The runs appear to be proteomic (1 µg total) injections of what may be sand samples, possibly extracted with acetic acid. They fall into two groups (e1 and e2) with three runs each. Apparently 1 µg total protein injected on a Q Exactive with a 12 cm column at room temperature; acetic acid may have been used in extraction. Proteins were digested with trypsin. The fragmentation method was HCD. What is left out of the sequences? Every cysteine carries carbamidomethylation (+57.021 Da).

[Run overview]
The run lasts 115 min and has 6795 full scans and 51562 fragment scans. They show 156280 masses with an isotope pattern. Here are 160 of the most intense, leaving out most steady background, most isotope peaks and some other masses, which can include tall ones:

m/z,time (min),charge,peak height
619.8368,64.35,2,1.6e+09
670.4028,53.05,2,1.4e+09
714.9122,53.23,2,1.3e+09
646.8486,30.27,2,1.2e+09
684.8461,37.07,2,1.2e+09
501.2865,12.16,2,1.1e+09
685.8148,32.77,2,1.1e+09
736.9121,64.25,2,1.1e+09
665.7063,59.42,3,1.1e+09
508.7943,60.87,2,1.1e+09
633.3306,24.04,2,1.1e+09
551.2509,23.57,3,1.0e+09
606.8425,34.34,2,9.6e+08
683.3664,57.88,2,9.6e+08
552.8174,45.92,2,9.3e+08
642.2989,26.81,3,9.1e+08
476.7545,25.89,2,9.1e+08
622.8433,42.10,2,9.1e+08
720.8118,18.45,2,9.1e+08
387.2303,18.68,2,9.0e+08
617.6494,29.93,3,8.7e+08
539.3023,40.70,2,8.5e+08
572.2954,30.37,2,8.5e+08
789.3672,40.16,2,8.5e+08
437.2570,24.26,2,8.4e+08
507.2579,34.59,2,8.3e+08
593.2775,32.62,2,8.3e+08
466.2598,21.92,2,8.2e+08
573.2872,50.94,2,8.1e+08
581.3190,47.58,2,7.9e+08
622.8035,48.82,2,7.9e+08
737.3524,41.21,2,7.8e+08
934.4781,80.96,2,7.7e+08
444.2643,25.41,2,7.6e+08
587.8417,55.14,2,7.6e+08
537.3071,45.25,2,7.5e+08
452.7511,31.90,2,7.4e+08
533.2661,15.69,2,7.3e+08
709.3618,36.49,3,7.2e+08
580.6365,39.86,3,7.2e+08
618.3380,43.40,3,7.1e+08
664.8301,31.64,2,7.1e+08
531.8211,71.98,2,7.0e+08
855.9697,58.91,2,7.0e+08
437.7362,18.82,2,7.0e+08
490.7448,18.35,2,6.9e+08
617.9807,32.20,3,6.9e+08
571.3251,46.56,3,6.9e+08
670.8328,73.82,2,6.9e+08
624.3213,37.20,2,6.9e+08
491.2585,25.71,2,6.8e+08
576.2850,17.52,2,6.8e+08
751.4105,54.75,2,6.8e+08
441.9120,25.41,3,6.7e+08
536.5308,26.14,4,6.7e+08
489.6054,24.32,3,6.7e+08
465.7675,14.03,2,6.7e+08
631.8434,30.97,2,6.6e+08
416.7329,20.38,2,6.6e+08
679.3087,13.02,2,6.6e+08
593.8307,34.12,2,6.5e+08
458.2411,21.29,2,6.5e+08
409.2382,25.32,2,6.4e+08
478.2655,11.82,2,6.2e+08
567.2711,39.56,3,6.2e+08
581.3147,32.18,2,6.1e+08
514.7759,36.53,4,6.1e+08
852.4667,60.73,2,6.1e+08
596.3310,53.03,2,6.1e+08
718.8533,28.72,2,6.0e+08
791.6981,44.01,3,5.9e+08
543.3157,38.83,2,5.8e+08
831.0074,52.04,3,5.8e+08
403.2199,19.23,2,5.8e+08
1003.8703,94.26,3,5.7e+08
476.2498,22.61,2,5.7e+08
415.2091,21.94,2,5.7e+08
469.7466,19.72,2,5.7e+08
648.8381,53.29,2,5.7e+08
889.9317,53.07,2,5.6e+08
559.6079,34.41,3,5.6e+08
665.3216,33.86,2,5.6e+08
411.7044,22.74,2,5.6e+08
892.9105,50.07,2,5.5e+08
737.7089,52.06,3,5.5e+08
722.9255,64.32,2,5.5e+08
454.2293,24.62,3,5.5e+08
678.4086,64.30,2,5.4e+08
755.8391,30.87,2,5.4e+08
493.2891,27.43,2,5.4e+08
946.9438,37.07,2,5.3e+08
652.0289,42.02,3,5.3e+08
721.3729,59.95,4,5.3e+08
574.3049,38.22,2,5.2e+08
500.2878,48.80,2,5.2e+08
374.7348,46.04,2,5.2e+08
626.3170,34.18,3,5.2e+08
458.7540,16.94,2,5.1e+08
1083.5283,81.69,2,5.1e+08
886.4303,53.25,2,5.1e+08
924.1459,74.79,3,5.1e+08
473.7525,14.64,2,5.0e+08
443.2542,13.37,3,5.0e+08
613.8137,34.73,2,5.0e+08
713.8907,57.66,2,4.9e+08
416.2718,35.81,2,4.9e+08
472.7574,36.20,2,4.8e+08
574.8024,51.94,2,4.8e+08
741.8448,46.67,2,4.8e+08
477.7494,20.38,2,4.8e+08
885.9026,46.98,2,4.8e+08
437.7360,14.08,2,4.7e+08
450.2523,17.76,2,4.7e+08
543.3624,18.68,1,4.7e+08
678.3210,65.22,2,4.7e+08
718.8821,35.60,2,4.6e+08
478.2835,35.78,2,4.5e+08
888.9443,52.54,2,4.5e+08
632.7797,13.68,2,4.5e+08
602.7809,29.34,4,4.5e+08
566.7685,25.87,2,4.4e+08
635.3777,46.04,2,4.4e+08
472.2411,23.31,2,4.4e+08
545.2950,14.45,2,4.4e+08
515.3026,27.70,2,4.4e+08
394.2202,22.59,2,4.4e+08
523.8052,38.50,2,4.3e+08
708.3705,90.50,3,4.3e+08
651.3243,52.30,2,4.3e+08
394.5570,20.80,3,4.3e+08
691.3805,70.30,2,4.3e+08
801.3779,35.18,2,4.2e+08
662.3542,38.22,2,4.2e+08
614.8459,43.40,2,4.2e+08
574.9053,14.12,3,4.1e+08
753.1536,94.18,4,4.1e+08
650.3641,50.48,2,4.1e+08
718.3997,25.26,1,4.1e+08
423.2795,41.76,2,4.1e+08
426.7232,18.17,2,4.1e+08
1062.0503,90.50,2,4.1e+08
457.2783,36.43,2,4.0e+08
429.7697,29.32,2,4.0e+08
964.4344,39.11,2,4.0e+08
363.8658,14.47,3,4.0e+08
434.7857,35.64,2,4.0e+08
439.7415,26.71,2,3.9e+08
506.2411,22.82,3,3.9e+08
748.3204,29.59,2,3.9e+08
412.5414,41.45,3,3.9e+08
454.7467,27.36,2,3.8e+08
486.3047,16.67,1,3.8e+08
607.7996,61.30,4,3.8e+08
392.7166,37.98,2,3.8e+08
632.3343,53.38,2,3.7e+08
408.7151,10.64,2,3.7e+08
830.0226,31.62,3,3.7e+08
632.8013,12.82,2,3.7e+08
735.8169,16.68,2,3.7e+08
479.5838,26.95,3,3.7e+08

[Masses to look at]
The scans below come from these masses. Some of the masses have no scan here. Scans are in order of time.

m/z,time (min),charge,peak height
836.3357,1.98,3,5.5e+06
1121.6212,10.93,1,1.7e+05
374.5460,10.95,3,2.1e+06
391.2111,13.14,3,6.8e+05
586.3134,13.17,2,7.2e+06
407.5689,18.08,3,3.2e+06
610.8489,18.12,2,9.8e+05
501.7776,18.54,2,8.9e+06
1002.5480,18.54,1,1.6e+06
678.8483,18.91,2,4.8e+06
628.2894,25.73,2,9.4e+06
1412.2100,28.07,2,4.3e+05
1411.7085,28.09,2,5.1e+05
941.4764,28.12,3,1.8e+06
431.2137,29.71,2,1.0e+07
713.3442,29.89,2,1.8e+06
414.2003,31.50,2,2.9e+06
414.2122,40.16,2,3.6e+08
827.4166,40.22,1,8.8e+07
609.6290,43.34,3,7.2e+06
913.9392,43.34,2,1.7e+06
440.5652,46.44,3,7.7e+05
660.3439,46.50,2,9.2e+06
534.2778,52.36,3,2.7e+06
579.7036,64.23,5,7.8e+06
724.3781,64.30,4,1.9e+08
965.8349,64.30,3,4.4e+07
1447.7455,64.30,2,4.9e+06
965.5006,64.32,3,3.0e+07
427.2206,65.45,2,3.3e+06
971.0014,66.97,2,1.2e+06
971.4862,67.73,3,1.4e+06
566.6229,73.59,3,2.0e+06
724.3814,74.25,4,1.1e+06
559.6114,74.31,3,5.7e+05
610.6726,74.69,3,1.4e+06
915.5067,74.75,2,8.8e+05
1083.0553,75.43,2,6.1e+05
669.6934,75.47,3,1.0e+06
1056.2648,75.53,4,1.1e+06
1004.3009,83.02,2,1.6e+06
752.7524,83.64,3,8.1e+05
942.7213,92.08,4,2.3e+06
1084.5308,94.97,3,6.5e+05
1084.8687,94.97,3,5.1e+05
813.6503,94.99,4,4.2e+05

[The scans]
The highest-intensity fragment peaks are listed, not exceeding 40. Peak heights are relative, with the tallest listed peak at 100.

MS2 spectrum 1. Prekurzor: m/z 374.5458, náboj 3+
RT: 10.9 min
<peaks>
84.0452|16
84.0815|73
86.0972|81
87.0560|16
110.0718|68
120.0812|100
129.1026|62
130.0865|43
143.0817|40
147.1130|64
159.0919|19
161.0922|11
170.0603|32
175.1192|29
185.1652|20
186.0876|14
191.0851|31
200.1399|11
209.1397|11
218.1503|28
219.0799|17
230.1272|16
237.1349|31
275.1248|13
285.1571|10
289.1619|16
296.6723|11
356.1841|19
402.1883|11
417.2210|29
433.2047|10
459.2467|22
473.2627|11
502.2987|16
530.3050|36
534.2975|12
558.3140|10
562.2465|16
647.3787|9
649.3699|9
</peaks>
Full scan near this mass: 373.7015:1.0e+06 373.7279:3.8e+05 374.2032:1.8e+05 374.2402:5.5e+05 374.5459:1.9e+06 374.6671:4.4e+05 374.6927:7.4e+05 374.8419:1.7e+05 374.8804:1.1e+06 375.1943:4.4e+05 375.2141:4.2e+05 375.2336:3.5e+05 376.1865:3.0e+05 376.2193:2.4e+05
Possible peptides:
1. VHHVFANVAK, 99%
Marked peaks: 84.0815 -> immonium K-NH3, 87.0560 -> immonium N, 110.0718 -> immonium H, 120.0812 -> immonium F, 129.1026 -> y1-H2O, 130.0865 -> y1-NH3, 147.1130 -> y1, 200.1399 -> y2-H2O, 209.1397 -> a2, 218.1503 -> y2, 237.1349 -> b2, 285.1571 -> int ANV, 356.1841 -> b3-H2O, 473.2627 -> b4, 502.2987 -> y5, 649.3699 -> y6

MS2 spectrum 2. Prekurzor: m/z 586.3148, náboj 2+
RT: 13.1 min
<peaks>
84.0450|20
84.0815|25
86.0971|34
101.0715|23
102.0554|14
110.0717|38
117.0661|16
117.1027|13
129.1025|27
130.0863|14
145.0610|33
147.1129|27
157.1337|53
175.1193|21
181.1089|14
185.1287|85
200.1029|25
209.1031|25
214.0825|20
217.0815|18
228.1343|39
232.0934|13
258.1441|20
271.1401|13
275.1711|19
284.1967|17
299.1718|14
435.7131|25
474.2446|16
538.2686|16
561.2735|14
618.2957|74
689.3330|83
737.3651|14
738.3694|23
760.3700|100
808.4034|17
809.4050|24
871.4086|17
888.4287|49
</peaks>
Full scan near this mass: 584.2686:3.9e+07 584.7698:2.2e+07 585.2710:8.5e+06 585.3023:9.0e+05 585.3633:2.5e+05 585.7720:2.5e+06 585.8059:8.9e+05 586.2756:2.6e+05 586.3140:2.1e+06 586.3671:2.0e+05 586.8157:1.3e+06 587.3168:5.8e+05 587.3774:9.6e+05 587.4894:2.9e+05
Possible peptides:
1. ALVQAAGSGANGR, 99%
Marked peaks: 84.0450 -> immonium Q-NH3, 86.0971 -> immonium L/I, 101.0715 -> immonium Q, 117.0661 -> int GS-CO, 145.0610 -> int GS, 157.1337 -> a2, 175.1193 -> y1, 185.1287 -> b2, 200.1029 -> int QA, 228.1343 -> int VQ, 271.1401 -> int QAA, 284.1967 -> b3, 299.1718 -> int VQA, 435.7131 -> y10-H2O++, 474.2446 -> y5, 561.2735 -> y6, 618.2957 -> y7, 689.3330 -> y8, 760.3700 -> y9, 871.4086 -> y10-NH3, 888.4287 -> y10

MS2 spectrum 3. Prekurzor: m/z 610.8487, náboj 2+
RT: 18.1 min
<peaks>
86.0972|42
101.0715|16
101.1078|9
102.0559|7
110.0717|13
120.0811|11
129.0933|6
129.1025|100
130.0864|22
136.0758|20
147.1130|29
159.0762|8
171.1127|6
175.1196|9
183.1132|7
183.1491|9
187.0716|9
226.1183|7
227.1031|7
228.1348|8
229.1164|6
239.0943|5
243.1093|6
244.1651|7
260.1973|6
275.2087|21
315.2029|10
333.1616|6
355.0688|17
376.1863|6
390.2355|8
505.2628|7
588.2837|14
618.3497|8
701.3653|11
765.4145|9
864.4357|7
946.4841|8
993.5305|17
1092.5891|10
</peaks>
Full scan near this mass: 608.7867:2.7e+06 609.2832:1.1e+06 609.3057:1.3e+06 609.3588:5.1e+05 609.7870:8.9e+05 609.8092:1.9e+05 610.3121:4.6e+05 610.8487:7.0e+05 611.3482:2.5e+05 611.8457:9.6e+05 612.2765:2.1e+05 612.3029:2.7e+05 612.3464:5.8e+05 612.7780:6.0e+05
Possible peptides:
1. KVEVFIDDKK, 99%
Marked peaks: 86.0972 -> immonium L/I, 101.1078 -> a1, 102.0559 -> immonium E, 120.0811 -> immonium F, 129.1025 -> y1-H2O, 130.0864 -> y1-NH3, 147.1130 -> y1, 275.2087 -> y2, 376.1863 -> int EVF, 390.2355 -> y3, 505.2628 -> y4, 618.3497 -> y5, 765.4145 -> y6, 946.4841 -> b8, 993.5305 -> y8, 1092.5891 -> y9

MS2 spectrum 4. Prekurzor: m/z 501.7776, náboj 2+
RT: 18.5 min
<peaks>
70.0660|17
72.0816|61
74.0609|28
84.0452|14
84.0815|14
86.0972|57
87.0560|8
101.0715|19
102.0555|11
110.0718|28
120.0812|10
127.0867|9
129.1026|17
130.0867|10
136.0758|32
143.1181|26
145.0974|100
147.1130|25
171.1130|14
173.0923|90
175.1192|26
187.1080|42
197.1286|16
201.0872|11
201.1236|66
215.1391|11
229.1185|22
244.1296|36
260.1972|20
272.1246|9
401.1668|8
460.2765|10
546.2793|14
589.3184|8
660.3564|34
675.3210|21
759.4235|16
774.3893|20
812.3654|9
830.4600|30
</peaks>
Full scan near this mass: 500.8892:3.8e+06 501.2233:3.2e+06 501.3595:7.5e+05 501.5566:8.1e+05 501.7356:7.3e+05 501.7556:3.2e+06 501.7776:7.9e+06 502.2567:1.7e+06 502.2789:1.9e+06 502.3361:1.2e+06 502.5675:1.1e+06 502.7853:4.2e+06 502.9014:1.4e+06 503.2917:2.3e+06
Possible peptides:
1. TAAVAEAELK, 99%
Marked peaks: 72.0816 -> immonium V, 74.0609 -> a1, 84.0452 -> immonium E-H2O, 84.0815 -> immonium K-NH3, 86.0972 -> immonium L/I, 102.0555 -> immonium E, 129.1026 -> y1-H2O, 130.0867 -> y1-NH3, 143.1181 -> int AV-CO, 145.0974 -> a2, 147.1130 -> y1, 171.1130 -> int AV, 173.0923 -> b2, 201.0872 -> int AE, 244.1296 -> b3, 260.1972 -> y2, 272.1246 -> int AEA, 401.1668 -> int AEAE, 460.2765 -> y4, 589.3184 -> y5, 660.3564 -> y6, 759.4235 -> y7, 830.4600 -> y8

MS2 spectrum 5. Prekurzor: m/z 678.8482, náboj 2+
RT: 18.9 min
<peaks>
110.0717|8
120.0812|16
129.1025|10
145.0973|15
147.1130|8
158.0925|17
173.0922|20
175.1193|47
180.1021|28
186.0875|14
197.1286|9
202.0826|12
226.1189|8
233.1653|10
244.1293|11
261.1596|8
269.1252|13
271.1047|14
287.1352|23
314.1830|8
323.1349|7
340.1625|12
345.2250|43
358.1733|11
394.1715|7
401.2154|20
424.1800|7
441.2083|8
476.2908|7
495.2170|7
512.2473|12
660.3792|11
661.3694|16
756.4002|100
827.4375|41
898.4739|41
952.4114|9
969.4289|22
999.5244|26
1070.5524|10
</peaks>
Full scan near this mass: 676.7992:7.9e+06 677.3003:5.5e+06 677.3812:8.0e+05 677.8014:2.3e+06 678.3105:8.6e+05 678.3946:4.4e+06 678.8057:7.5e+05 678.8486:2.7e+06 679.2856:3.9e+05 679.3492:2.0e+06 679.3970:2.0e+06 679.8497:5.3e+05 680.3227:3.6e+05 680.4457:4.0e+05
Possible peptides:
1. TANATAAPGAADGLR, 99%
Marked peaks: 145.0973 -> a2, 158.0925 -> y1-NH3, 173.0922 -> b2, 175.1193 -> y1, 186.0875 -> int AN, 226.1189 -> int APG, 244.1293 -> int ATA, 269.1252 -> b3-H2O, 287.1352 -> b3, 340.1625 -> b4-H2O, 345.2250 -> y3, 358.1733 -> b4, 441.2083 -> b5-H2O, 512.2473 -> b6-H2O, 756.4002 -> y8, 827.4375 -> y9, 898.4739 -> y10, 999.5244 -> y11, 1070.5524 -> y12

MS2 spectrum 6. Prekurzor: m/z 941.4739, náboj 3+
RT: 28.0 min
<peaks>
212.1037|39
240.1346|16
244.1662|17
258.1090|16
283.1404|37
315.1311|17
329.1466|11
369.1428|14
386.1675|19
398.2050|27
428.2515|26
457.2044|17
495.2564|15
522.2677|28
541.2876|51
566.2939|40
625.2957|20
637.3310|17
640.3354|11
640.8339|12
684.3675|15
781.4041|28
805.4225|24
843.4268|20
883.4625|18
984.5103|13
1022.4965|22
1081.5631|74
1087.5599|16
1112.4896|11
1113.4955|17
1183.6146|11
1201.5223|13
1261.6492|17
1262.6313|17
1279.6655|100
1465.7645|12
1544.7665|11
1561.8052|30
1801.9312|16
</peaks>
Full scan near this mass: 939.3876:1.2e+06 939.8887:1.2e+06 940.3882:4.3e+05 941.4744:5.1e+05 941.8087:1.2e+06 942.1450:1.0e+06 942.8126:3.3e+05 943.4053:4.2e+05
Possible peptides:
1. AQDAAPAPASAAPAAPNAPTPTAQQQPSPK, 90%
Marked peaks: 212.1037 -> int PN, 240.1346 -> int AAP, 244.1662 -> y2, 258.1090 -> int DAA, 283.1404 -> int APN, 315.1311 -> b3, 369.1428 -> b4-NH3, 386.1675 -> b4, 398.2050 -> y7-NH3++, 428.2515 -> y4, 457.2044 -> b5, 495.2564 -> int PAPASA, 522.2677 -> int PAAPNA, 541.2876 -> y10++, 625.2957 -> b7, 640.3354 -> y12++, 640.8339 -> y12++ M+1, 684.3675 -> y6, 781.4041 -> y15++, 843.4268 -> y17-H2O++, 883.4625 -> y8, 984.5103 -> y9, 1022.4965 -> b12, 1081.5631 -> y10, 1183.6146 -> y25++, 1261.6492 -> y12-H2O, 1262.6313 -> y12-NH3, 1279.6655 -> y12, 1544.7665 -> y15-NH3, 1561.8052 -> y15

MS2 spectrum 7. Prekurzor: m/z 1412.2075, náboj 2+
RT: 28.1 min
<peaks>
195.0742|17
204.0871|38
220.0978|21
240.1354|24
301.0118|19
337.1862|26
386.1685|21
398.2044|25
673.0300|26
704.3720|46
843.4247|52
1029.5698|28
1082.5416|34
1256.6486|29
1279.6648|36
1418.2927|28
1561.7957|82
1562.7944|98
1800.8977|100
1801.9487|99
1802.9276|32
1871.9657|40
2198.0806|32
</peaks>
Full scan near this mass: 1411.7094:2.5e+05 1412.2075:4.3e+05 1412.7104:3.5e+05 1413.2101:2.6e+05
Possible peptides:
1. AQDAAPAPASAAPAAPNAPTPTAQQQPSPK isolated at M+1, 60%
2. anything else, 40%
Marked peaks: 240.1354 -> int AAP, 337.1862 -> int APAP, 386.1685 -> b4, 398.2044 -> int PTAQ, 843.4247 -> y17-H2O++, 1279.6648 -> y12, 1561.7957 -> y15, 1562.7944 -> y15 M+1, 1800.8977 -> y18, 1871.9657 -> y19, 2198.0806 -> y23

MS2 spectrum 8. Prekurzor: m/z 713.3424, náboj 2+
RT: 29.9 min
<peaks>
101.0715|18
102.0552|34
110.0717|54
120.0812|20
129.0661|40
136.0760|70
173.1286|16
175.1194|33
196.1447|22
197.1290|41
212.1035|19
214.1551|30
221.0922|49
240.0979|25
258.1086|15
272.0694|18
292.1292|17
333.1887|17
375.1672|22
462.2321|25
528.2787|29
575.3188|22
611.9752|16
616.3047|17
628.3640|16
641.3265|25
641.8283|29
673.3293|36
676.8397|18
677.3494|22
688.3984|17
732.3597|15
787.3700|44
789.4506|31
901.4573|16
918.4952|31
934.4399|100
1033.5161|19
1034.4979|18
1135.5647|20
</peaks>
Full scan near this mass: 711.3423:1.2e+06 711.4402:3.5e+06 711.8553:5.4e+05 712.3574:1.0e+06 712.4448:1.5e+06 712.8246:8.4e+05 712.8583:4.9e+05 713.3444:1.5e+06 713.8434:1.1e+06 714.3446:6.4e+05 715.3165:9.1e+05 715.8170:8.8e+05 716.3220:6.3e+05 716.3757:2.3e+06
Possible peptides:
1. YGATVFNGPNTER, 99%
Marked peaks: 102.0552 -> immonium E, 120.0812 -> immonium F, 136.0760 -> immonium Y, 175.1194 -> y1, 221.0922 -> b2, 292.1292 -> b3, 375.1672 -> b4-H2O, 462.2321 -> int TVFN, 616.3047 -> y5, 673.3293 -> y6, 787.3700 -> y7, 934.4399 -> y8, 1033.5161 -> y9

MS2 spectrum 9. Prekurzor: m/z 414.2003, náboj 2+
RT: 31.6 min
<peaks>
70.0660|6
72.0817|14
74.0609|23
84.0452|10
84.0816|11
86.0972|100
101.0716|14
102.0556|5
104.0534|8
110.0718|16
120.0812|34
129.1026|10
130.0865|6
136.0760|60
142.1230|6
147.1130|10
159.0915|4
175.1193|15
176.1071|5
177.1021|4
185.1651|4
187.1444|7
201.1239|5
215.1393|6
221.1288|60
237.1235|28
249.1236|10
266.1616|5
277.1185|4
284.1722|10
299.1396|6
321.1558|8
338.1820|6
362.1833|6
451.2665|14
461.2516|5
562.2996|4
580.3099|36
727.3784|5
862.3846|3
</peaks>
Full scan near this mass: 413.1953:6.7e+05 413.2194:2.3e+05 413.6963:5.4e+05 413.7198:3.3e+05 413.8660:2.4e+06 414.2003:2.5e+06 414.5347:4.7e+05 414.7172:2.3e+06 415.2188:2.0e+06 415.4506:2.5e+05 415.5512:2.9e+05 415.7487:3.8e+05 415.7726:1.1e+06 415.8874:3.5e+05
Possible peptides: no peptide assigned

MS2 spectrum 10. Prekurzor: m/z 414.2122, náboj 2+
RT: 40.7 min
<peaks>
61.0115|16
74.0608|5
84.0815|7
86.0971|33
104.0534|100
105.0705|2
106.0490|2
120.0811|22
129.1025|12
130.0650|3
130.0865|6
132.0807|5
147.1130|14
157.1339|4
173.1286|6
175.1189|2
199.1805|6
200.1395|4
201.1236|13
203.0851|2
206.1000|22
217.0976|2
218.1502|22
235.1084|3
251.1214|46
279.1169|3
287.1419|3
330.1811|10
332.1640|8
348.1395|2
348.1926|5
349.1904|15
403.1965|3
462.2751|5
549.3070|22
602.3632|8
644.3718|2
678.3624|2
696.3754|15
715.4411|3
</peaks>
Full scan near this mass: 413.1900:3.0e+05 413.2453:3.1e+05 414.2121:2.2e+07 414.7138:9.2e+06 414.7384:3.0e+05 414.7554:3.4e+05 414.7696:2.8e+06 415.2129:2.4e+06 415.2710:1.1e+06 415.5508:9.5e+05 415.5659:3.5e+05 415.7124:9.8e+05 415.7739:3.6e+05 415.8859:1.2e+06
Possible peptides:
1. MFSLMAK, 99%
Marked peaks: 84.0815 -> immonium K-NH3, 86.0971 -> immonium L/I, 104.0534 -> immonium M, 120.0811 -> immonium F, 129.1025 -> y1-H2O, 130.0865 -> y1-NH3, 147.1130 -> y1, 200.1395 -> y2-H2O, 201.1236 -> y2-NH3, 203.0851 -> int MA, 217.0976 -> int FS-H2O, 218.1502 -> y2, 235.1084 -> int FS, 251.1214 -> a2, 279.1169 -> b2, 330.1811 -> int FSL-H2O, 332.1640 -> y3-NH3, 348.1395 -> b3-H2O, 348.1926 -> int FSL, 349.1904 -> y3, 462.2751 -> y4, 549.3070 -> y5, 678.3624 -> y6-H2O, 696.3754 -> y6

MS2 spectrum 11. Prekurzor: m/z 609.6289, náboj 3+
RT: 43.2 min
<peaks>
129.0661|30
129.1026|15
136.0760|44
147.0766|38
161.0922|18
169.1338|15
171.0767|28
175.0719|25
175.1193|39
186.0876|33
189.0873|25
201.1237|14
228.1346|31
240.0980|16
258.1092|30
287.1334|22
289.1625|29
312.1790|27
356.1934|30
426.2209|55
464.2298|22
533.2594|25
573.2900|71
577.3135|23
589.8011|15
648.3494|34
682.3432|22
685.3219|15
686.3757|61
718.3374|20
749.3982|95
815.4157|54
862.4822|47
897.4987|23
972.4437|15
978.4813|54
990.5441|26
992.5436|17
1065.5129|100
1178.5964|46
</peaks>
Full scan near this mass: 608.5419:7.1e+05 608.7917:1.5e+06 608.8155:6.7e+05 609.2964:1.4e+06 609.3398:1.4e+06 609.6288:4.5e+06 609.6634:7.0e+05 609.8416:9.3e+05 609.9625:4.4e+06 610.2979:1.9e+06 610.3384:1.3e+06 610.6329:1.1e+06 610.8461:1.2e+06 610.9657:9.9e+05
Possible peptides:
1. SSTSTGQLSYELFHNR, 99%
Marked peaks: 136.0760 -> immonium Y, 147.0766 -> a2, 161.0922 -> int ST-CO, 171.0767 -> int ST-H2O, 175.0719 -> b2, 175.1193 -> y1, 186.0876 -> int GQ, 189.0873 -> int ST, 201.1237 -> int LS, 258.1092 -> b3-H2O, 287.1334 -> int TGQ, 289.1625 -> y2, 426.2209 -> y3, 533.2594 -> y8++, 573.2900 -> y4, 589.8011 -> y9++, 682.3432 -> y11++, 686.3757 -> y5, 815.4157 -> y6, 978.4813 -> y7, 1065.5129 -> y8, 1178.5964 -> y9

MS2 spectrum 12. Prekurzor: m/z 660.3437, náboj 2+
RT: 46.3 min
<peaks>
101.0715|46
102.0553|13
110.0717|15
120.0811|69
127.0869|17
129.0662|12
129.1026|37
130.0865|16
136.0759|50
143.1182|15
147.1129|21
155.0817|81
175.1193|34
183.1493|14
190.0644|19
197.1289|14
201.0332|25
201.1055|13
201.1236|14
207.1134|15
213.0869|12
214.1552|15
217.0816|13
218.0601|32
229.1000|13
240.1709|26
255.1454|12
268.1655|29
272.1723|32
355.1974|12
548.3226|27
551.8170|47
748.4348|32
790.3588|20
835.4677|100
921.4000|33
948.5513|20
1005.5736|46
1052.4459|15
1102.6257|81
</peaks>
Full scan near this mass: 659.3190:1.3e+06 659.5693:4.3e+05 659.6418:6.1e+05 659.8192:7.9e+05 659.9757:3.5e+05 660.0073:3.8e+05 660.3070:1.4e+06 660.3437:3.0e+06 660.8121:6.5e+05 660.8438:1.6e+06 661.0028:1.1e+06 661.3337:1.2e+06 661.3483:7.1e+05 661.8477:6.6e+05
Possible peptides:
1. GCPGISSIYLPR, 99%
Marked peaks: 127.0869 -> int PG-CO, 136.0759 -> immonium Y, 155.0817 -> int PG, 175.1193 -> y1, 190.0644 -> a2, 201.1236 -> int IS, 218.0601 -> b2, 255.1454 -> y2-NH3, 268.1655 -> int PGI, 272.1723 -> y2, 355.1974 -> int PGIS, 548.3226 -> y4, 551.8170 -> y10++, 748.4348 -> y6, 835.4677 -> y7, 948.5513 -> y8, 1005.5736 -> y9, 1102.6257 -> y10

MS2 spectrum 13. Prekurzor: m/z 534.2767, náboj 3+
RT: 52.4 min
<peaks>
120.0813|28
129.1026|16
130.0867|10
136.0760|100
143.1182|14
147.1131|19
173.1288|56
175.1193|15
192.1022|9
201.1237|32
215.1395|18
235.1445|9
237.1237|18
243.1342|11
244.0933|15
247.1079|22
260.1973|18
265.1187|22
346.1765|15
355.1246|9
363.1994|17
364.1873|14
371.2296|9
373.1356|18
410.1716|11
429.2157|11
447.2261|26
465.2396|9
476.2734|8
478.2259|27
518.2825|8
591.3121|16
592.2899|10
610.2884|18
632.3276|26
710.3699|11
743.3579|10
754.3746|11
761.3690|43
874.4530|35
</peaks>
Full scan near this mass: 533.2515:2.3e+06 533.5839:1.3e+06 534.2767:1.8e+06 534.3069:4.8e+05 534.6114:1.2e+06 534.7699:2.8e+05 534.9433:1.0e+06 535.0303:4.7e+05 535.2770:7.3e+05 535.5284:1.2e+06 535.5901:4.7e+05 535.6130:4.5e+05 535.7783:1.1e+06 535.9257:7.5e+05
Possible peptides:
1. TVYTYVLENEELK, 99%
Marked peaks: 129.1026 -> y1-H2O, 130.0867 -> y1-NH3, 136.0760 -> immonium Y, 147.1131 -> y1, 173.1288 -> a2, 201.1237 -> b2, 215.1395 -> int LE-CO, 237.1237 -> int YT-CO, 243.1342 -> int LE, 244.0933 -> int EN, 247.1079 -> int YT-H2O, 260.1973 -> y2, 265.1187 -> int YT, 346.1765 -> b3-H2O, 355.1246 -> int ENE-H2O, 364.1873 -> b3, 371.2296 -> y3-H2O, 373.1356 -> int ENE, 429.2157 -> y7-NH3++, 447.2261 -> b4-H2O, 465.2396 -> b4, 518.2825 -> y4, 610.2884 -> b5-H2O, 632.3276 -> y5, 743.3579 -> y6-H2O, 761.3690 -> y6, 874.4530 -> y7

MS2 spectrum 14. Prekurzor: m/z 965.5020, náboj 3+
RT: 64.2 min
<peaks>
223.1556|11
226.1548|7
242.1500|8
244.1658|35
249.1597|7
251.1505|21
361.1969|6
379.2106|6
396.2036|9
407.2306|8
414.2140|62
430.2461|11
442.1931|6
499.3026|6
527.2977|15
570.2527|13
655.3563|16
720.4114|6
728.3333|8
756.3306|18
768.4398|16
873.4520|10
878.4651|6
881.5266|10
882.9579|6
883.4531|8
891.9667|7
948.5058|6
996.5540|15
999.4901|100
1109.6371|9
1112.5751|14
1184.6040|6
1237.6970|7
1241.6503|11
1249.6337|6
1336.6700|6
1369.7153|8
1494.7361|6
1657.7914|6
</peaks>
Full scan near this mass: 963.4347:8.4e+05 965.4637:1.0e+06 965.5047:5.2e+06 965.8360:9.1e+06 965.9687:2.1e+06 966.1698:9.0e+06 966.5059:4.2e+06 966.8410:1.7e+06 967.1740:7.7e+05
Possible peptides:
1. YIHLQLIDIQYSASHIPQSEQWPK, 99%
Marked peaks: 223.1556 -> int IH-CO, 226.1548 -> y2-H2O, 242.1500 -> int LQ, 244.1658 -> y2, 249.1597 -> a2, 251.1505 -> int IH, 379.2106 -> int HLQ, 396.2036 -> b3-H2O, 414.2140 -> b3, 430.2461 -> y3, 442.1931 -> int PQSE, 499.3026 -> a4, 527.2977 -> b4, 570.2527 -> int PQSEQ, 655.3563 -> b5, 756.3306 -> int PQSEQW, 768.4398 -> b6, 873.4520 -> y22+++, 881.5266 -> b7, 882.9579 -> b15-H2O++, 883.4531 -> b15-NH3++, 891.9667 -> b15++, 948.5058 -> b16++, 996.5540 -> b8, 999.4901 -> y8, 1109.6371 -> b9, 1112.5751 -> y9, 1184.6040 -> y20++, 1237.6970 -> b10, 1249.6337 -> y10, 1336.6700 -> y11, 1494.7361 -> y13, 1657.7914 -> y14

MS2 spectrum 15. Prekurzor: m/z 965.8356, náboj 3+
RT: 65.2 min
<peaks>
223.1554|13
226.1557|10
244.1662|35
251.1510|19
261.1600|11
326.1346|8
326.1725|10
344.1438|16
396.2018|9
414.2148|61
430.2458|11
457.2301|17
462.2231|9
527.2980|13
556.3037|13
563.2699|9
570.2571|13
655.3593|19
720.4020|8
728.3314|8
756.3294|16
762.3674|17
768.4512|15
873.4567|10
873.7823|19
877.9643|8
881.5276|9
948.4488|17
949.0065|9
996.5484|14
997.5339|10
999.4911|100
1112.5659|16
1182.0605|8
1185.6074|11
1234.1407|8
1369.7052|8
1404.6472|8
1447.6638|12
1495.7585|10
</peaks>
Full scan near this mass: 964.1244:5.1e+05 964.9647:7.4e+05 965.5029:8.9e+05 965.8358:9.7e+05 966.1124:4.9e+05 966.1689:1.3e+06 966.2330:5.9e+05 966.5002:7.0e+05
Possible peptides:
1. YIHLQLIDIQYSASHIPQSEQWPK isolated at M+1, 85%
2. YIHLQLIDIQ(deam)YSASHIPQSEQWPK, 5%
Deamidation and a 13C precursor both add about 1 Da.
Marked peaks for the leading candidate: 223.1554 -> int IH-CO, 226.1557 -> y2-H2O, 244.1662 -> y2, 251.1510 -> int IH, 396.2018 -> b3-H2O, 414.2148 -> b3, 430.2458 -> y3, 527.2980 -> b4, 570.2571 -> int PQSEQ, 655.3593 -> b5, 756.3294 -> int PQSEQW, 873.4567 -> y22+++, 881.5276 -> b7, 996.5484 -> b8, 999.4911 -> y8, 1112.5659 -> y9

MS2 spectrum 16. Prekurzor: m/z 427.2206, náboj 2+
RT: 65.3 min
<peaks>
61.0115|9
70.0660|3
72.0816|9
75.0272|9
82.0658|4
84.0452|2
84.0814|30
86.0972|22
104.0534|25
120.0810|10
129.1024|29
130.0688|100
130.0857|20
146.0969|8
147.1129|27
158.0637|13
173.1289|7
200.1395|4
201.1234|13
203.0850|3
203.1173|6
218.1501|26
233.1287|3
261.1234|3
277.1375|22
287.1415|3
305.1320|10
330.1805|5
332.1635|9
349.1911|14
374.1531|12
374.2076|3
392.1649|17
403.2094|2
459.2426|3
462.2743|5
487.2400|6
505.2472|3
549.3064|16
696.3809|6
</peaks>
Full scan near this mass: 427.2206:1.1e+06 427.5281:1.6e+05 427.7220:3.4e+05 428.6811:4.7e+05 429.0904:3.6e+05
Relative to scan 10, the neutral mass is about 26.02 Da heavier. The peaks in common include that scan's y1, y2, y3, y4, y5 and y6. Shifted by that mass: scan 10's b2 to 305.1320.
Possible peptides:
1. (+26)-MFSLMAK, 90%
Marked peaks: 84.0814 -> immonium K-NH3, 86.0972 -> immonium L/I, 104.0534 -> immonium M, 120.0810 -> immonium F, 129.1024 -> y1-H2O, 130.0688 -> a1, 130.0857 -> y1-NH3, 147.1129 -> y1, 158.0637 -> b1, 200.1395 -> y2-H2O, 201.1234 -> y2-NH3, 203.0850 -> int MA, 218.1501 -> y2, 277.1375 -> a2, 305.1320 -> b2, 332.1635 -> y3-NH3, 349.1911 -> y3, 374.1531 -> b3-H2O, 392.1649 -> b3, 462.2743 -> y4, 487.2400 -> b4-H2O, 505.2472 -> b4, 549.3064 -> y5, 696.3809 -> y6

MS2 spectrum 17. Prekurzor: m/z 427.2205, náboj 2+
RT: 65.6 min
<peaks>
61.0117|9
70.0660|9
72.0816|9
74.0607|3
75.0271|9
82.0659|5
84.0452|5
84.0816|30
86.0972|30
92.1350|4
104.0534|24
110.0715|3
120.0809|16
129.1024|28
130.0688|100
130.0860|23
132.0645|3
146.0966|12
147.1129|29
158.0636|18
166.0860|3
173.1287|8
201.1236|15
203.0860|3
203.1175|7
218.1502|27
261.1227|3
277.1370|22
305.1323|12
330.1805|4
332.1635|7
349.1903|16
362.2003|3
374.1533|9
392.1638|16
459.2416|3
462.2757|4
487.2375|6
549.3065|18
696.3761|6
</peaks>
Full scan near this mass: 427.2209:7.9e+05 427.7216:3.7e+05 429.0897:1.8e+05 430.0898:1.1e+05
Same precursor as scan 16 and at about the same time. Recurring here: that scan's b2, b3, y1, y2, y3, y4, y5 and y6.
Possible peptides:
1. (+26)-MFSLMAK, 90%
Marked peaks: 84.0816 -> immonium K-NH3, 86.0972 -> immonium L/I, 104.0534 -> immonium M, 120.0809 -> immonium F, 129.1024 -> y1-H2O, 130.0688 -> a1, 130.0860 -> y1-NH3, 147.1129 -> y1, 158.0636 -> b1, 201.1236 -> y2-NH3, 203.0860 -> int MA, 218.1502 -> y2, 277.1370 -> a2, 305.1323 -> b2, 332.1635 -> y3-NH3, 349.1903 -> y3, 374.1533 -> b3-H2O, 392.1638 -> b3, 462.2757 -> y4, 487.2375 -> b4-H2O, 549.3065 -> y5, 696.3761 -> y6

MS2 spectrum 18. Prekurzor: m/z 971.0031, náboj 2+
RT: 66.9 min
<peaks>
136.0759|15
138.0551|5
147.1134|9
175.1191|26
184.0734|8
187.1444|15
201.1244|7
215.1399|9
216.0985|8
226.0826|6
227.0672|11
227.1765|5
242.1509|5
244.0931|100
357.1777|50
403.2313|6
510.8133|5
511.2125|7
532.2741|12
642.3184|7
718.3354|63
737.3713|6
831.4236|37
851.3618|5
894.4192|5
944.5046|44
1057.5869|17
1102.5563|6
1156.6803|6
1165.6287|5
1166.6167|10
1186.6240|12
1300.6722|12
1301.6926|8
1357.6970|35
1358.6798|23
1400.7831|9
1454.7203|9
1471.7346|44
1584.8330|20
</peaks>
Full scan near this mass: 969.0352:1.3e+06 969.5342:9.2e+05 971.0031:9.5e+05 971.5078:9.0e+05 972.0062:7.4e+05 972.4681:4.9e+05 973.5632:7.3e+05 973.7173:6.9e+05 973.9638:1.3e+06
Possible peptides:
1. DQLLNGNEILIGEELDR, 99%
Marked peaks: 175.1191 -> y1, 216.0985 -> a2, 226.0826 -> b2-H2O, 227.0672 -> b2-NH3, 227.1765 -> int LL, 242.1509 -> int QL, 244.0931 -> b2, 357.1777 -> b3, 403.2313 -> y3, 532.2741 -> y4, 642.3184 -> y11-NH3++, 718.3354 -> y6, 831.4236 -> y7, 944.5046 -> y8, 1057.5869 -> y9, 1186.6240 -> y10, 1300.6722 -> y11, 1357.6970 -> y12, 1454.7203 -> y13-NH3, 1471.7346 -> y13, 1584.8330 -> y14

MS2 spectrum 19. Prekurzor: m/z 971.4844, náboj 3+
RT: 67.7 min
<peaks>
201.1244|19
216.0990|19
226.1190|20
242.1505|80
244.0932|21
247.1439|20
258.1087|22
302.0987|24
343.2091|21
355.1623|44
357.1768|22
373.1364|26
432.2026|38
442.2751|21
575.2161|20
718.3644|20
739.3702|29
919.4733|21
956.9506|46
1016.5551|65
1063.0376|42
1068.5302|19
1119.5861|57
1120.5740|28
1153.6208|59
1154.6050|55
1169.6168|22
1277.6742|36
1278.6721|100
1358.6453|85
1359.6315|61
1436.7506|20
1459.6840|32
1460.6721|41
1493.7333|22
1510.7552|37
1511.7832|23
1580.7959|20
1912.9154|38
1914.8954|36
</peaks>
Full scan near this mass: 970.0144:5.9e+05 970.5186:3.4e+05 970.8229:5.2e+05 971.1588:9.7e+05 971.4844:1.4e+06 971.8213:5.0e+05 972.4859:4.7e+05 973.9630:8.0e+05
Possible peptides:
1. MADGEAVISTVNNVEEVHGQLFEVAPR isolated at M+1, 90%
Marked peaks: 244.0932 -> int ADG, 258.1087 -> int GEA, 302.0987 -> int DGE, 343.2091 -> y3, 357.1768 -> int GEAV, 373.1364 -> int ADGE, 442.2751 -> y4, 575.2161 -> b6, 919.4733 -> y16++, 1016.5551 -> y9, 1063.0376 -> y19++, 1119.5861 -> y20++, 1153.6208 -> y10, 1493.7333 -> y13-NH3, 1510.7552 -> y13

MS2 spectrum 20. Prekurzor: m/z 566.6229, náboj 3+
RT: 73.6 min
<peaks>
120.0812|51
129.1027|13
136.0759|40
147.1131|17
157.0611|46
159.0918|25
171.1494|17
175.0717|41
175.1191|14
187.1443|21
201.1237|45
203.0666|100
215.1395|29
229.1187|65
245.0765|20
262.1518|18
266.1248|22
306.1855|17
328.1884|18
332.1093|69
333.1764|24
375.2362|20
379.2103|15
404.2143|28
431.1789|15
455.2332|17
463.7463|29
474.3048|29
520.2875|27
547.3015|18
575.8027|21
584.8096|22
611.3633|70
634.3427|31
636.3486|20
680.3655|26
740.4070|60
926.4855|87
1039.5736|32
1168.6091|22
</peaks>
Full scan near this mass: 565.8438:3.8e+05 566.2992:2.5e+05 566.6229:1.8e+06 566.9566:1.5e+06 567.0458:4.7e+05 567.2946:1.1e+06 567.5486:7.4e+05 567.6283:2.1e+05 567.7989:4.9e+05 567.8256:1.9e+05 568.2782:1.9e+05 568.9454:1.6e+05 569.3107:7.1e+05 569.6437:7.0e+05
Possible peptides:
1. SDEVVEIWEHVISR, 99%
Marked peaks: 159.0918 -> immonium W, 175.0717 -> a2, 175.1191 -> y1, 201.1237 -> int IS, 203.0666 -> b2, 229.1187 -> int EV, 245.0765 -> int DE, 262.1518 -> y2, 306.1855 -> y5++, 328.1884 -> int EVV, 332.1093 -> b3, 375.2362 -> y3, 431.1789 -> b4, 455.2332 -> y7-NH3++, 463.7463 -> y7++, 474.3048 -> y4, 520.2875 -> y8++, 575.8027 -> y9-H2O++, 584.8096 -> y9++, 611.3633 -> y5, 634.3427 -> y10++, 740.4070 -> y6, 926.4855 -> y7, 1039.5736 -> y8, 1168.6091 -> y9
Probable second peptide in the scan: HQLVSAFTLNTMELIYAGEK (4+, m/z 567.05): 147.1131 -> y1, 266.1248 -> b2, 333.1764 -> y3, 379.2103 -> b3, 404.2143 -> y4, 636.3486 -> b6, 680.3655 -> y6

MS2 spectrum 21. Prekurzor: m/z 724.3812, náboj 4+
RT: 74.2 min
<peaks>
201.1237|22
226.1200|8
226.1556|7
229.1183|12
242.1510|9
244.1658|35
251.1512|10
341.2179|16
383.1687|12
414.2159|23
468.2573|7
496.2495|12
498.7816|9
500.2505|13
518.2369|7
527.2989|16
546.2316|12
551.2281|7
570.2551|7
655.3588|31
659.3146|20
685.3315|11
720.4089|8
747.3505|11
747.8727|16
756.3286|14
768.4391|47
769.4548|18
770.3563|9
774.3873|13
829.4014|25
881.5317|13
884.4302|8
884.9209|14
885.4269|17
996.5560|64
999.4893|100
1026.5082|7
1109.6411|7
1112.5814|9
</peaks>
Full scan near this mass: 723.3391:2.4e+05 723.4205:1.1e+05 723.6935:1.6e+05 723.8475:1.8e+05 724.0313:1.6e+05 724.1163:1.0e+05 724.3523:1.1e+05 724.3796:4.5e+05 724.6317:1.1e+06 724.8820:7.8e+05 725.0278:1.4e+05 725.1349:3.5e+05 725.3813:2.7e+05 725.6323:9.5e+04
The same neutral mass as scan 14, in a different charge state, but 10 min later. Recurring here: that scan's b5, b6, b7, b8, b9, y2, y8 and y9.
Possible peptides:
1. YIHLQLIDIQYSASHIPQSEQWPK, 99%
Marked peaks: 201.1237 -> int ID-CO, 226.1200 -> int PQ, 226.1556 -> y2-H2O, 229.1183 -> int ID, 242.1510 -> int LQ, 244.1658 -> y2, 251.1512 -> int IH, 383.1687 -> int SASH, 414.2159 -> b3, 498.7816 -> b8++, 500.2505 -> y8++, 527.2989 -> b4, 570.2551 -> int PQSEQ, 655.3588 -> b5, 747.8727 -> y13++, 768.4391 -> b6, 774.3873 -> y6, 829.4014 -> y14++, 881.5317 -> b7, 884.9209 -> y15-NH3++, 885.4269 -> y7-NH3, 996.5560 -> b8, 999.4893 -> y8, 1109.6411 -> b9, 1112.5814 -> y9

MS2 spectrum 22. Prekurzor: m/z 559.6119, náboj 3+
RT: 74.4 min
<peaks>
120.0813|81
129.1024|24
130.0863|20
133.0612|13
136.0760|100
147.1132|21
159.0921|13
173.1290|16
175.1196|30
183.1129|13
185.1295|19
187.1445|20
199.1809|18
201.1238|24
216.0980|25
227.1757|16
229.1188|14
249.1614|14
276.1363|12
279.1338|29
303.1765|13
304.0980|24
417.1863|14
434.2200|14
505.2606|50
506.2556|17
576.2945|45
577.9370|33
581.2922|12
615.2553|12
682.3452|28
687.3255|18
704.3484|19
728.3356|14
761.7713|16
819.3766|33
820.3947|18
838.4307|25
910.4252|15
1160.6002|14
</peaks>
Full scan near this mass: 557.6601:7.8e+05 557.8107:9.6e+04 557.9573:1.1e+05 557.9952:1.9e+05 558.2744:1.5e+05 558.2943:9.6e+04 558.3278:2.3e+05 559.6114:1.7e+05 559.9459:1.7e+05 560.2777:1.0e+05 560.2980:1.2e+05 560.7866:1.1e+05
Possible peptides:
1. N(deam)GMISQILDQAAMQR, 90%
Marked peaks: 175.1196 -> y1, 303.1765 -> y2, 304.0980 -> b3, 417.1863 -> b4, 434.2200 -> y3, 505.2606 -> y4, 576.2945 -> y5, 615.2553 -> b6-NH3, 687.3255 -> y6-NH3, 704.3484 -> y6, 728.3356 -> b7-NH3, 819.3766 -> y7

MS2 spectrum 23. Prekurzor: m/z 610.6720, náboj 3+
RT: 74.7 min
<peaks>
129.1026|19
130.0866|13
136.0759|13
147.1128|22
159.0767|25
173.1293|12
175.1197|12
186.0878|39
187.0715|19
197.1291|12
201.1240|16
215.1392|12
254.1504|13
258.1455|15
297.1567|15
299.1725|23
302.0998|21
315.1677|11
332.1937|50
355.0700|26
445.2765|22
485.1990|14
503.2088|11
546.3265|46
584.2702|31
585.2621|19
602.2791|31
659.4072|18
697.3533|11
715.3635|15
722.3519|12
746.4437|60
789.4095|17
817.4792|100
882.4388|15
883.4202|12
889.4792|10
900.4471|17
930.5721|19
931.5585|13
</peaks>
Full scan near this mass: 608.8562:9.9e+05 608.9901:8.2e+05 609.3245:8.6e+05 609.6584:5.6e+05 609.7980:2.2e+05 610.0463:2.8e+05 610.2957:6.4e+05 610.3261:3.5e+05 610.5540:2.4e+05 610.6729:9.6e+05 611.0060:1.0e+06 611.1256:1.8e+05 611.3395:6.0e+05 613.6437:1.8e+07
Possible peptides:
1. TGENTVIGQIASLTLGQK, 99%
Marked peaks: 129.1026 -> y1-H2O, 130.0866 -> y1-NH3, 147.1128 -> y1, 159.0767 -> b2, 173.1293 -> int TV-CO, 186.0878 -> int GQ, 187.0715 -> int GE, 197.1291 -> int LT-H2O, 201.1240 -> int TV, 215.1392 -> int LT, 258.1455 -> y2-NH3, 299.1725 -> int IGQ, 315.1677 -> y3-NH3, 332.1937 -> y3, 445.2765 -> y4, 485.1990 -> b5-H2O, 503.2088 -> b5, 546.3265 -> y5, 584.2702 -> b6-H2O, 602.2791 -> b6, 659.4072 -> y6, 697.3533 -> b7-H2O, 715.3635 -> b7, 746.4437 -> y7, 817.4792 -> y8, 882.4388 -> b9-H2O, 883.4202 -> b9-NH3, 900.4471 -> b9, 930.5721 -> y9

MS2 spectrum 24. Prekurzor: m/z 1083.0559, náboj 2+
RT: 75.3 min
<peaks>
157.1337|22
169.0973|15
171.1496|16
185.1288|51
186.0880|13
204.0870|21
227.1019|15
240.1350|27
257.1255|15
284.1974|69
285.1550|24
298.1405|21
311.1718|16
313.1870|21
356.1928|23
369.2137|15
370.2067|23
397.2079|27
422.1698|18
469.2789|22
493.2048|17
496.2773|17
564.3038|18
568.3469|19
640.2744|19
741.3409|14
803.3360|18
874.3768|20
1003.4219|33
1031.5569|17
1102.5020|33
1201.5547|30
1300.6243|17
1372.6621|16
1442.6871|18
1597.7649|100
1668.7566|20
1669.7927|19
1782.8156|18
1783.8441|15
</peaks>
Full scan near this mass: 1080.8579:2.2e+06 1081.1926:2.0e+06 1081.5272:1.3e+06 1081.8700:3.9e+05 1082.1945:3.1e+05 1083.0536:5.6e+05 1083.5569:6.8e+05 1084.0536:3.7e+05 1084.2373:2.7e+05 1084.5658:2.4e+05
Possible peptides:
1. AIVVNAPEAVVVEAYFACDK, 99%
Marked peaks: 157.1337 -> a2, 169.0973 -> int AP, 185.1288 -> b2, 186.0880 -> int NA, 227.1019 -> int PE, 284.1974 -> b3, 285.1550 -> int VNA, 298.1405 -> int APE, 313.1870 -> int VVN, 397.2079 -> int PEAV, 422.1698 -> y3, 493.2048 -> y4, 496.2773 -> int PEAVV, 568.3469 -> b6, 640.2744 -> y5, 803.3360 -> y6, 874.3768 -> y7, 1003.4219 -> y8, 1102.5020 -> y9, 1201.5547 -> y10, 1300.6243 -> y11, 1597.7649 -> y14, 1782.8156 -> y16

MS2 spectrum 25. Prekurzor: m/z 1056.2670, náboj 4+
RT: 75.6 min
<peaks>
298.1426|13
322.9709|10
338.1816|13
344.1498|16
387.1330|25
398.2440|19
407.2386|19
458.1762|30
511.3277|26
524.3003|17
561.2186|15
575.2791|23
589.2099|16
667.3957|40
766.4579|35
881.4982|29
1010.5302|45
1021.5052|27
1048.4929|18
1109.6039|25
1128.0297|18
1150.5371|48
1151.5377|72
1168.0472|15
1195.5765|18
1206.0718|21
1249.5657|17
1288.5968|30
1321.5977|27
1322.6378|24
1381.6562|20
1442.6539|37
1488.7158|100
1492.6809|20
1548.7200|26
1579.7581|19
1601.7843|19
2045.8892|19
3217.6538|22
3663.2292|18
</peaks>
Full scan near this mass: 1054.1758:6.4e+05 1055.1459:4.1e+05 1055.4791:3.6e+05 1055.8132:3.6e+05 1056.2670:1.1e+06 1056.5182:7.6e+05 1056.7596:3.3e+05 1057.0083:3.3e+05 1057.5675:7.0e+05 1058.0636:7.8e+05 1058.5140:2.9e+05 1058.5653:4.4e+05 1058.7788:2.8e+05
Possible peptides:
1. HGIVFIVDEVQTGGGATGDIWAHDHWNLSSPPDMVTFSK isolated at M+1, 85%
2. anything else, 15%
Marked peaks: 407.2386 -> b4, 667.3957 -> b6, 766.4579 -> b7, 881.4982 -> b8, 1010.5302 -> b9, 1021.5052 -> y9, 1109.6039 -> b10, 1128.0297 -> y19++, 1195.5765 -> y11, 1492.6809 -> y28++, 1548.7200 -> b29-NH3++

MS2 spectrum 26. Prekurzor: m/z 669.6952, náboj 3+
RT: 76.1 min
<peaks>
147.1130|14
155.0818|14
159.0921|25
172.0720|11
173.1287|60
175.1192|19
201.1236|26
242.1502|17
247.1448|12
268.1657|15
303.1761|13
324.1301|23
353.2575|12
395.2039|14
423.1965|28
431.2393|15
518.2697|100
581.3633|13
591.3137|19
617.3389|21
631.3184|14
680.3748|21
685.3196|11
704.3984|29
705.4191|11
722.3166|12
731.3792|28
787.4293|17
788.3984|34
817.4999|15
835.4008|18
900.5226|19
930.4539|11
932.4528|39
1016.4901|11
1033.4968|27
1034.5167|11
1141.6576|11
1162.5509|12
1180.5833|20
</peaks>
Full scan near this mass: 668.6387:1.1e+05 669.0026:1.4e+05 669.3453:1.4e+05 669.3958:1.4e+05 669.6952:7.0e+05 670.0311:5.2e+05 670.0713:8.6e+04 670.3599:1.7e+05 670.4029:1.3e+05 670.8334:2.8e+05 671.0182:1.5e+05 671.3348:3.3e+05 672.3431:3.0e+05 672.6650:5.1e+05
Possible peptides:
1. SLGPLIFVFTGSGNVSQGAR, 99%
Marked peaks: 155.0818 -> int GP, 172.0720 -> int GN, 173.1287 -> a2, 175.1192 -> y1, 201.1236 -> b2, 247.1448 -> int FV, 268.1657 -> int LGP, 303.1761 -> y3, 431.2393 -> y4, 518.2697 -> y5, 581.3633 -> b6, 617.3389 -> y6, 631.3184 -> y13-H2O++, 731.3792 -> y7, 788.3984 -> y8, 932.4528 -> y10, 1016.4901 -> y11-NH3, 1033.4968 -> y11, 1162.5509 -> y12-H2O, 1180.5833 -> y12

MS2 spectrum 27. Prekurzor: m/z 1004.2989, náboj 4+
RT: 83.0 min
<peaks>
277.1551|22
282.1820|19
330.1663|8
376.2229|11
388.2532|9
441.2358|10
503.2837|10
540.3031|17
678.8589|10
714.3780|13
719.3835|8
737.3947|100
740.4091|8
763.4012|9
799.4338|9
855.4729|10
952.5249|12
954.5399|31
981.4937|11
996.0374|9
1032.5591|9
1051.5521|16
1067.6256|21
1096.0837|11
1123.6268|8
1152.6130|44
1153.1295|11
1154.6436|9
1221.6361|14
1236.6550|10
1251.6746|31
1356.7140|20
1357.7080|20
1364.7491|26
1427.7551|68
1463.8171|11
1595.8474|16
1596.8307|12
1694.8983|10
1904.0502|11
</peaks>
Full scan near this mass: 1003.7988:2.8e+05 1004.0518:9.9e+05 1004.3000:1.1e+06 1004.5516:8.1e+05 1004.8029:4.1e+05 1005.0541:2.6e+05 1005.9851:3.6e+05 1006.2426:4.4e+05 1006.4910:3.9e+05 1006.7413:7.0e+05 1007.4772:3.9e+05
Possible peptides:
1. IYVIATHGVLSSDAPALLEASPITEVIVTNTVPHDLQK isolated at M+2, 99%
Marked peaks: 277.1551 -> b2, 282.1820 -> int PAL, 330.1663 -> int TEV, 376.2229 -> b3, 388.2532 -> y3, 441.2358 -> int PITE, 503.2837 -> y4, 540.3031 -> int PITEV, 678.8589 -> b13++, 714.3780 -> b14++, 719.3835 -> y6-H2O, 737.3947 -> y6, 855.4729 -> b8, 952.5249 -> y17++, 954.5399 -> b9, 996.0374 -> y18++, 1051.5521 -> y9, 1067.6256 -> b10, 1096.0837 -> y20++, 1152.6130 -> y10, 1154.6436 -> b11, 1251.6746 -> y11, 1356.7140 -> b13, 1357.7080 -> b13 M+1, 1364.7491 -> y12, 1427.7551 -> b14, 1463.8171 -> y13, 1595.8474 -> b16, 1904.0502 -> y17

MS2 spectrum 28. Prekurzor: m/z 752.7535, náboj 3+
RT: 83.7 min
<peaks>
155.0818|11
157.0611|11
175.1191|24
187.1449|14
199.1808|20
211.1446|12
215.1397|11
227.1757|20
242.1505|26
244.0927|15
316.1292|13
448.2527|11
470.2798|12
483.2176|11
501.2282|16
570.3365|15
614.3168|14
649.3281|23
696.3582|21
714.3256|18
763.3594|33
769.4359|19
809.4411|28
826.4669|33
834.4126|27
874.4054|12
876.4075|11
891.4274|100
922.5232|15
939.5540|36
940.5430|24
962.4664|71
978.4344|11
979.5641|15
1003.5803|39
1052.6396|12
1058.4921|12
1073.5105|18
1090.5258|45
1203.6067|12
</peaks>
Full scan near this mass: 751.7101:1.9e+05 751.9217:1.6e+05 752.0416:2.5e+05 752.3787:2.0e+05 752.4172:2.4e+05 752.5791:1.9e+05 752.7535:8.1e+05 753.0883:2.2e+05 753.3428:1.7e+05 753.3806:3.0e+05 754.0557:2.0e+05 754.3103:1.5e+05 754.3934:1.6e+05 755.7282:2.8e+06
Possible peptides:
1. LGNTDIVILLLQAGANSNATTR isolated at M+1, 99%
Marked peaks: 175.1191 -> y1, 199.1808 -> int IL-CO, 227.1757 -> int IL, 242.1505 -> int LQ, 448.2527 -> y4, 483.2176 -> b5-H2O, 501.2282 -> b5, 614.3168 -> b6, 649.3281 -> y6, 696.3582 -> b7-NH3, 809.4411 -> b8-NH3, 826.4669 -> b8, 834.4126 -> y8, 874.4054 -> y9-NH3, 891.4274 -> y9, 922.5232 -> b9-NH3, 939.5540 -> b9, 962.4664 -> y10, 1052.6396 -> b10, 1073.5105 -> y11-NH3, 1090.5258 -> y11, 1203.6067 -> y12

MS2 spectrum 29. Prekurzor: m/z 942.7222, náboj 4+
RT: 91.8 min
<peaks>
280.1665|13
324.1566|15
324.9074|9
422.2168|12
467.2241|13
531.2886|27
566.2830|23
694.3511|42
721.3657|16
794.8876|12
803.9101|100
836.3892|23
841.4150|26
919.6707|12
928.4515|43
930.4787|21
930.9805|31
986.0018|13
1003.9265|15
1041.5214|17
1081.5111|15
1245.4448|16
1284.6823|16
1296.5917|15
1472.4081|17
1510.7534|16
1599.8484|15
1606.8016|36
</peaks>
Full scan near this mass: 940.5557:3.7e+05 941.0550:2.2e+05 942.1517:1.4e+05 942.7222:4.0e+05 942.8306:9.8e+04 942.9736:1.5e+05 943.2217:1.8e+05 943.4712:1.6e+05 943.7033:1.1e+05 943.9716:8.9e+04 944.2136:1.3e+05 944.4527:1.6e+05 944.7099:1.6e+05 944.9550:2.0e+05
Possible peptides:
1. GHNIADLDPLGINSADLDDTIPPELELSFYGLGER isolated at M+1, 85%
2. GHNIADLDPLGIN(deam)SADLDDTIPPELELSFYGLGER, 5%
Deamidation and a 13C precursor both add about 1 Da.
Marked peaks for the leading candidate: 324.1566 -> int PPE, 422.2168 -> b4, 467.2241 -> b9++, 531.2886 -> y5, 566.2830 -> int PPELE, 694.3511 -> y6, 721.3657 -> b7, 803.9101 -> y14++, 836.3892 -> b8, 841.4150 -> y7, 928.4515 -> y8, 1606.8016 -> y14

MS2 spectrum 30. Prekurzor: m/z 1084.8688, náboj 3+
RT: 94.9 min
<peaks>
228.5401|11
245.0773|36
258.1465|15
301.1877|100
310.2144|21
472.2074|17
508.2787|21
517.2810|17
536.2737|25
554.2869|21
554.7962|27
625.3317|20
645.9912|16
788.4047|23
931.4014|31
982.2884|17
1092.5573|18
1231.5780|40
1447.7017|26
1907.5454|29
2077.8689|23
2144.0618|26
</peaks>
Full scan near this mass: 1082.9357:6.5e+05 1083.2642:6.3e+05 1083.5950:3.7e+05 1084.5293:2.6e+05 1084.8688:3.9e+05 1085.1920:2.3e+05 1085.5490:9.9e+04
Possible peptides:
1. EDLPVLAIDSFQHMYLFPDMTQMNIPGK isolated at M+2, 55%
2. anything else, 45%
Marked peaks: 245.0773 -> b2, 301.1877 -> y3, 310.2144 -> int LPV, 536.2737 -> b5-H2O, 554.2869 -> b5, 1231.5780 -> y11, 1447.7017 -> b13-H2O

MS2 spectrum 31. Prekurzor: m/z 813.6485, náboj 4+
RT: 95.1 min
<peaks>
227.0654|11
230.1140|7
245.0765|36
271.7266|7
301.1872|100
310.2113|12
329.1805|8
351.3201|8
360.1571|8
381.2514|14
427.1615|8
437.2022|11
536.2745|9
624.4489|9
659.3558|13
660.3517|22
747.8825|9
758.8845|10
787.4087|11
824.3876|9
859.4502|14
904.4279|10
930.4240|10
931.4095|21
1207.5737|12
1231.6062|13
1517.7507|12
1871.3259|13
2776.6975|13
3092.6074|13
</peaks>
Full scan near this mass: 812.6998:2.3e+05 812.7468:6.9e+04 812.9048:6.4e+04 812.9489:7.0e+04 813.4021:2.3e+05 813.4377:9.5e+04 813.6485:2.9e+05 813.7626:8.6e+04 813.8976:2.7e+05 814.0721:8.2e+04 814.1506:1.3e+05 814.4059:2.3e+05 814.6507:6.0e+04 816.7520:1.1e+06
Possible peptides:
1. EDLPVLAIDSFQHMYLFPDMTQMNIPGK isolated at M+1, 60%
2. anything else, 40%
Marked peaks: 227.0654 -> b2-H2O, 230.1140 -> int TQ, 245.0765 -> b2, 301.1872 -> y3, 310.2113 -> int LPV, 360.1571 -> int FPD, 381.2514 -> int PVLA, 437.2022 -> b4-H2O, 536.2745 -> b5-H2O, 659.3558 -> y6, 787.4087 -> y7

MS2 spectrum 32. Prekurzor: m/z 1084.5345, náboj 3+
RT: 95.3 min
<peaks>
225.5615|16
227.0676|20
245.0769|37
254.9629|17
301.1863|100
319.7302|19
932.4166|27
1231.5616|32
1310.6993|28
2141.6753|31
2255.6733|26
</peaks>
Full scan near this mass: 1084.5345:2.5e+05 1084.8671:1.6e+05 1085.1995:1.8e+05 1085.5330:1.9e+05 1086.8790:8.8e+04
Possible peptides:
1. EDLPVLAIDSFQHMYLFPDMTQMNIPGK isolated at M+1, 60%
2. anything else, 40%
Marked peaks: 227.0676 -> b2-H2O, 245.0769 -> b2, 301.1863 -> y3, 1231.5616 -> y11

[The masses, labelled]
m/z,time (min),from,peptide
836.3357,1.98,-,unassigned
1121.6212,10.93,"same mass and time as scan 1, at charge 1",VHHVFANVAK
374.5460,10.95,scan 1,VHHVFANVAK
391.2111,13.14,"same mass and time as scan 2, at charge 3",ALVQAAGSGANGR
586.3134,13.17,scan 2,ALVQAAGSGANGR
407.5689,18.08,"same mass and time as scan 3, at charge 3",KVEVFIDDKK
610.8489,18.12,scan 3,KVEVFIDDKK
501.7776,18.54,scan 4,TAAVAEAELK
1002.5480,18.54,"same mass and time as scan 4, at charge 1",TAAVAEAELK
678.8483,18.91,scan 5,TANATAAPGAADGLR
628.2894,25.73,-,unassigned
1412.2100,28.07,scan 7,AQDAAPAPASAAPAAPNAPTPTAQQQPSPK isolated at M+1 (uncertain)
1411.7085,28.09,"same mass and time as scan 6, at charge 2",AQDAAPAPASAAPAAPNAPTPTAQQQPSPK
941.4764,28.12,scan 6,AQDAAPAPASAAPAAPNAPTPTAQQQPSPK
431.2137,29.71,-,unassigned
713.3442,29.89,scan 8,YGATVFNGPNTER
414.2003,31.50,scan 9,unassigned
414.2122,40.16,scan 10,MFSLMAK
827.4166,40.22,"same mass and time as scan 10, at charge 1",MFSLMAK
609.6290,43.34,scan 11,SSTSTGQLSYELFHNR
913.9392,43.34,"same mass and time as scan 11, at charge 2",SSTSTGQLSYELFHNR
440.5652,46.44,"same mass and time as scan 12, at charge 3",GCPGISSIYLPR
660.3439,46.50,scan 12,GCPGISSIYLPR
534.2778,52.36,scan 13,TVYTYVLENEELK
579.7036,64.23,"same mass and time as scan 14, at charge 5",YIHLQLIDIQYSASHIPQSEQWPK
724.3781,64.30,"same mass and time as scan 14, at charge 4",YIHLQLIDIQYSASHIPQSEQWPK
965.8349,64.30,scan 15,YIHLQLIDIQYSASHIPQSEQWPK isolated at M+1
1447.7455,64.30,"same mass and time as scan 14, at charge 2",YIHLQLIDIQYSASHIPQSEQWPK
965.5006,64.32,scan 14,YIHLQLIDIQYSASHIPQSEQWPK
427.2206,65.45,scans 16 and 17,(+26)-MFSLMAK
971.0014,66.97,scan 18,DQLLNGNEILIGEELDR
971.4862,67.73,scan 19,MADGEAVISTVNNVEEVHGQLFEVAPR isolated at M+1
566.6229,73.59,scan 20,SDEVVEIWEHVISR
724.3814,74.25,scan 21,YIHLQLIDIQYSASHIPQSEQWPK
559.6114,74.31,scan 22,N(deam)GMISQILDQAAMQR
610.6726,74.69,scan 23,TGENTVIGQIASLTLGQK
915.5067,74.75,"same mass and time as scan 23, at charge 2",TGENTVIGQIASLTLGQK
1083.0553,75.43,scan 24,AIVVNAPEAVVVEAYFACDK
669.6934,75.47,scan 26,SLGPLIFVFTGSGNVSQGAR
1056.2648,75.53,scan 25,HGIVFIVDEVQTGGGATGDIWAHDHWNLSSPPDMVTFSK isolated at M+1
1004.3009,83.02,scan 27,IYVIATHGVLSSDAPALLEASPITEVIVTNTVPHDLQK isolated at M+2
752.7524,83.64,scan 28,LGNTDIVILLLQAGANSNATTR isolated at M+1
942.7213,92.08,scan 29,GHNIADLDPLGINSADLDDTIPPELELSFYGLGER isolated at M+1
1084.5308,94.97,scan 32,EDLPVLAIDSFQHMYLFPDMTQMNIPGK isolated at M+1 (uncertain)
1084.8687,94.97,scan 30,EDLPVLAIDSFQHMYLFPDMTQMNIPGK isolated at M+2 (uncertain)
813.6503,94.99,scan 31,EDLPVLAIDSFQHMYLFPDMTQMNIPGK isolated at M+1 (uncertain)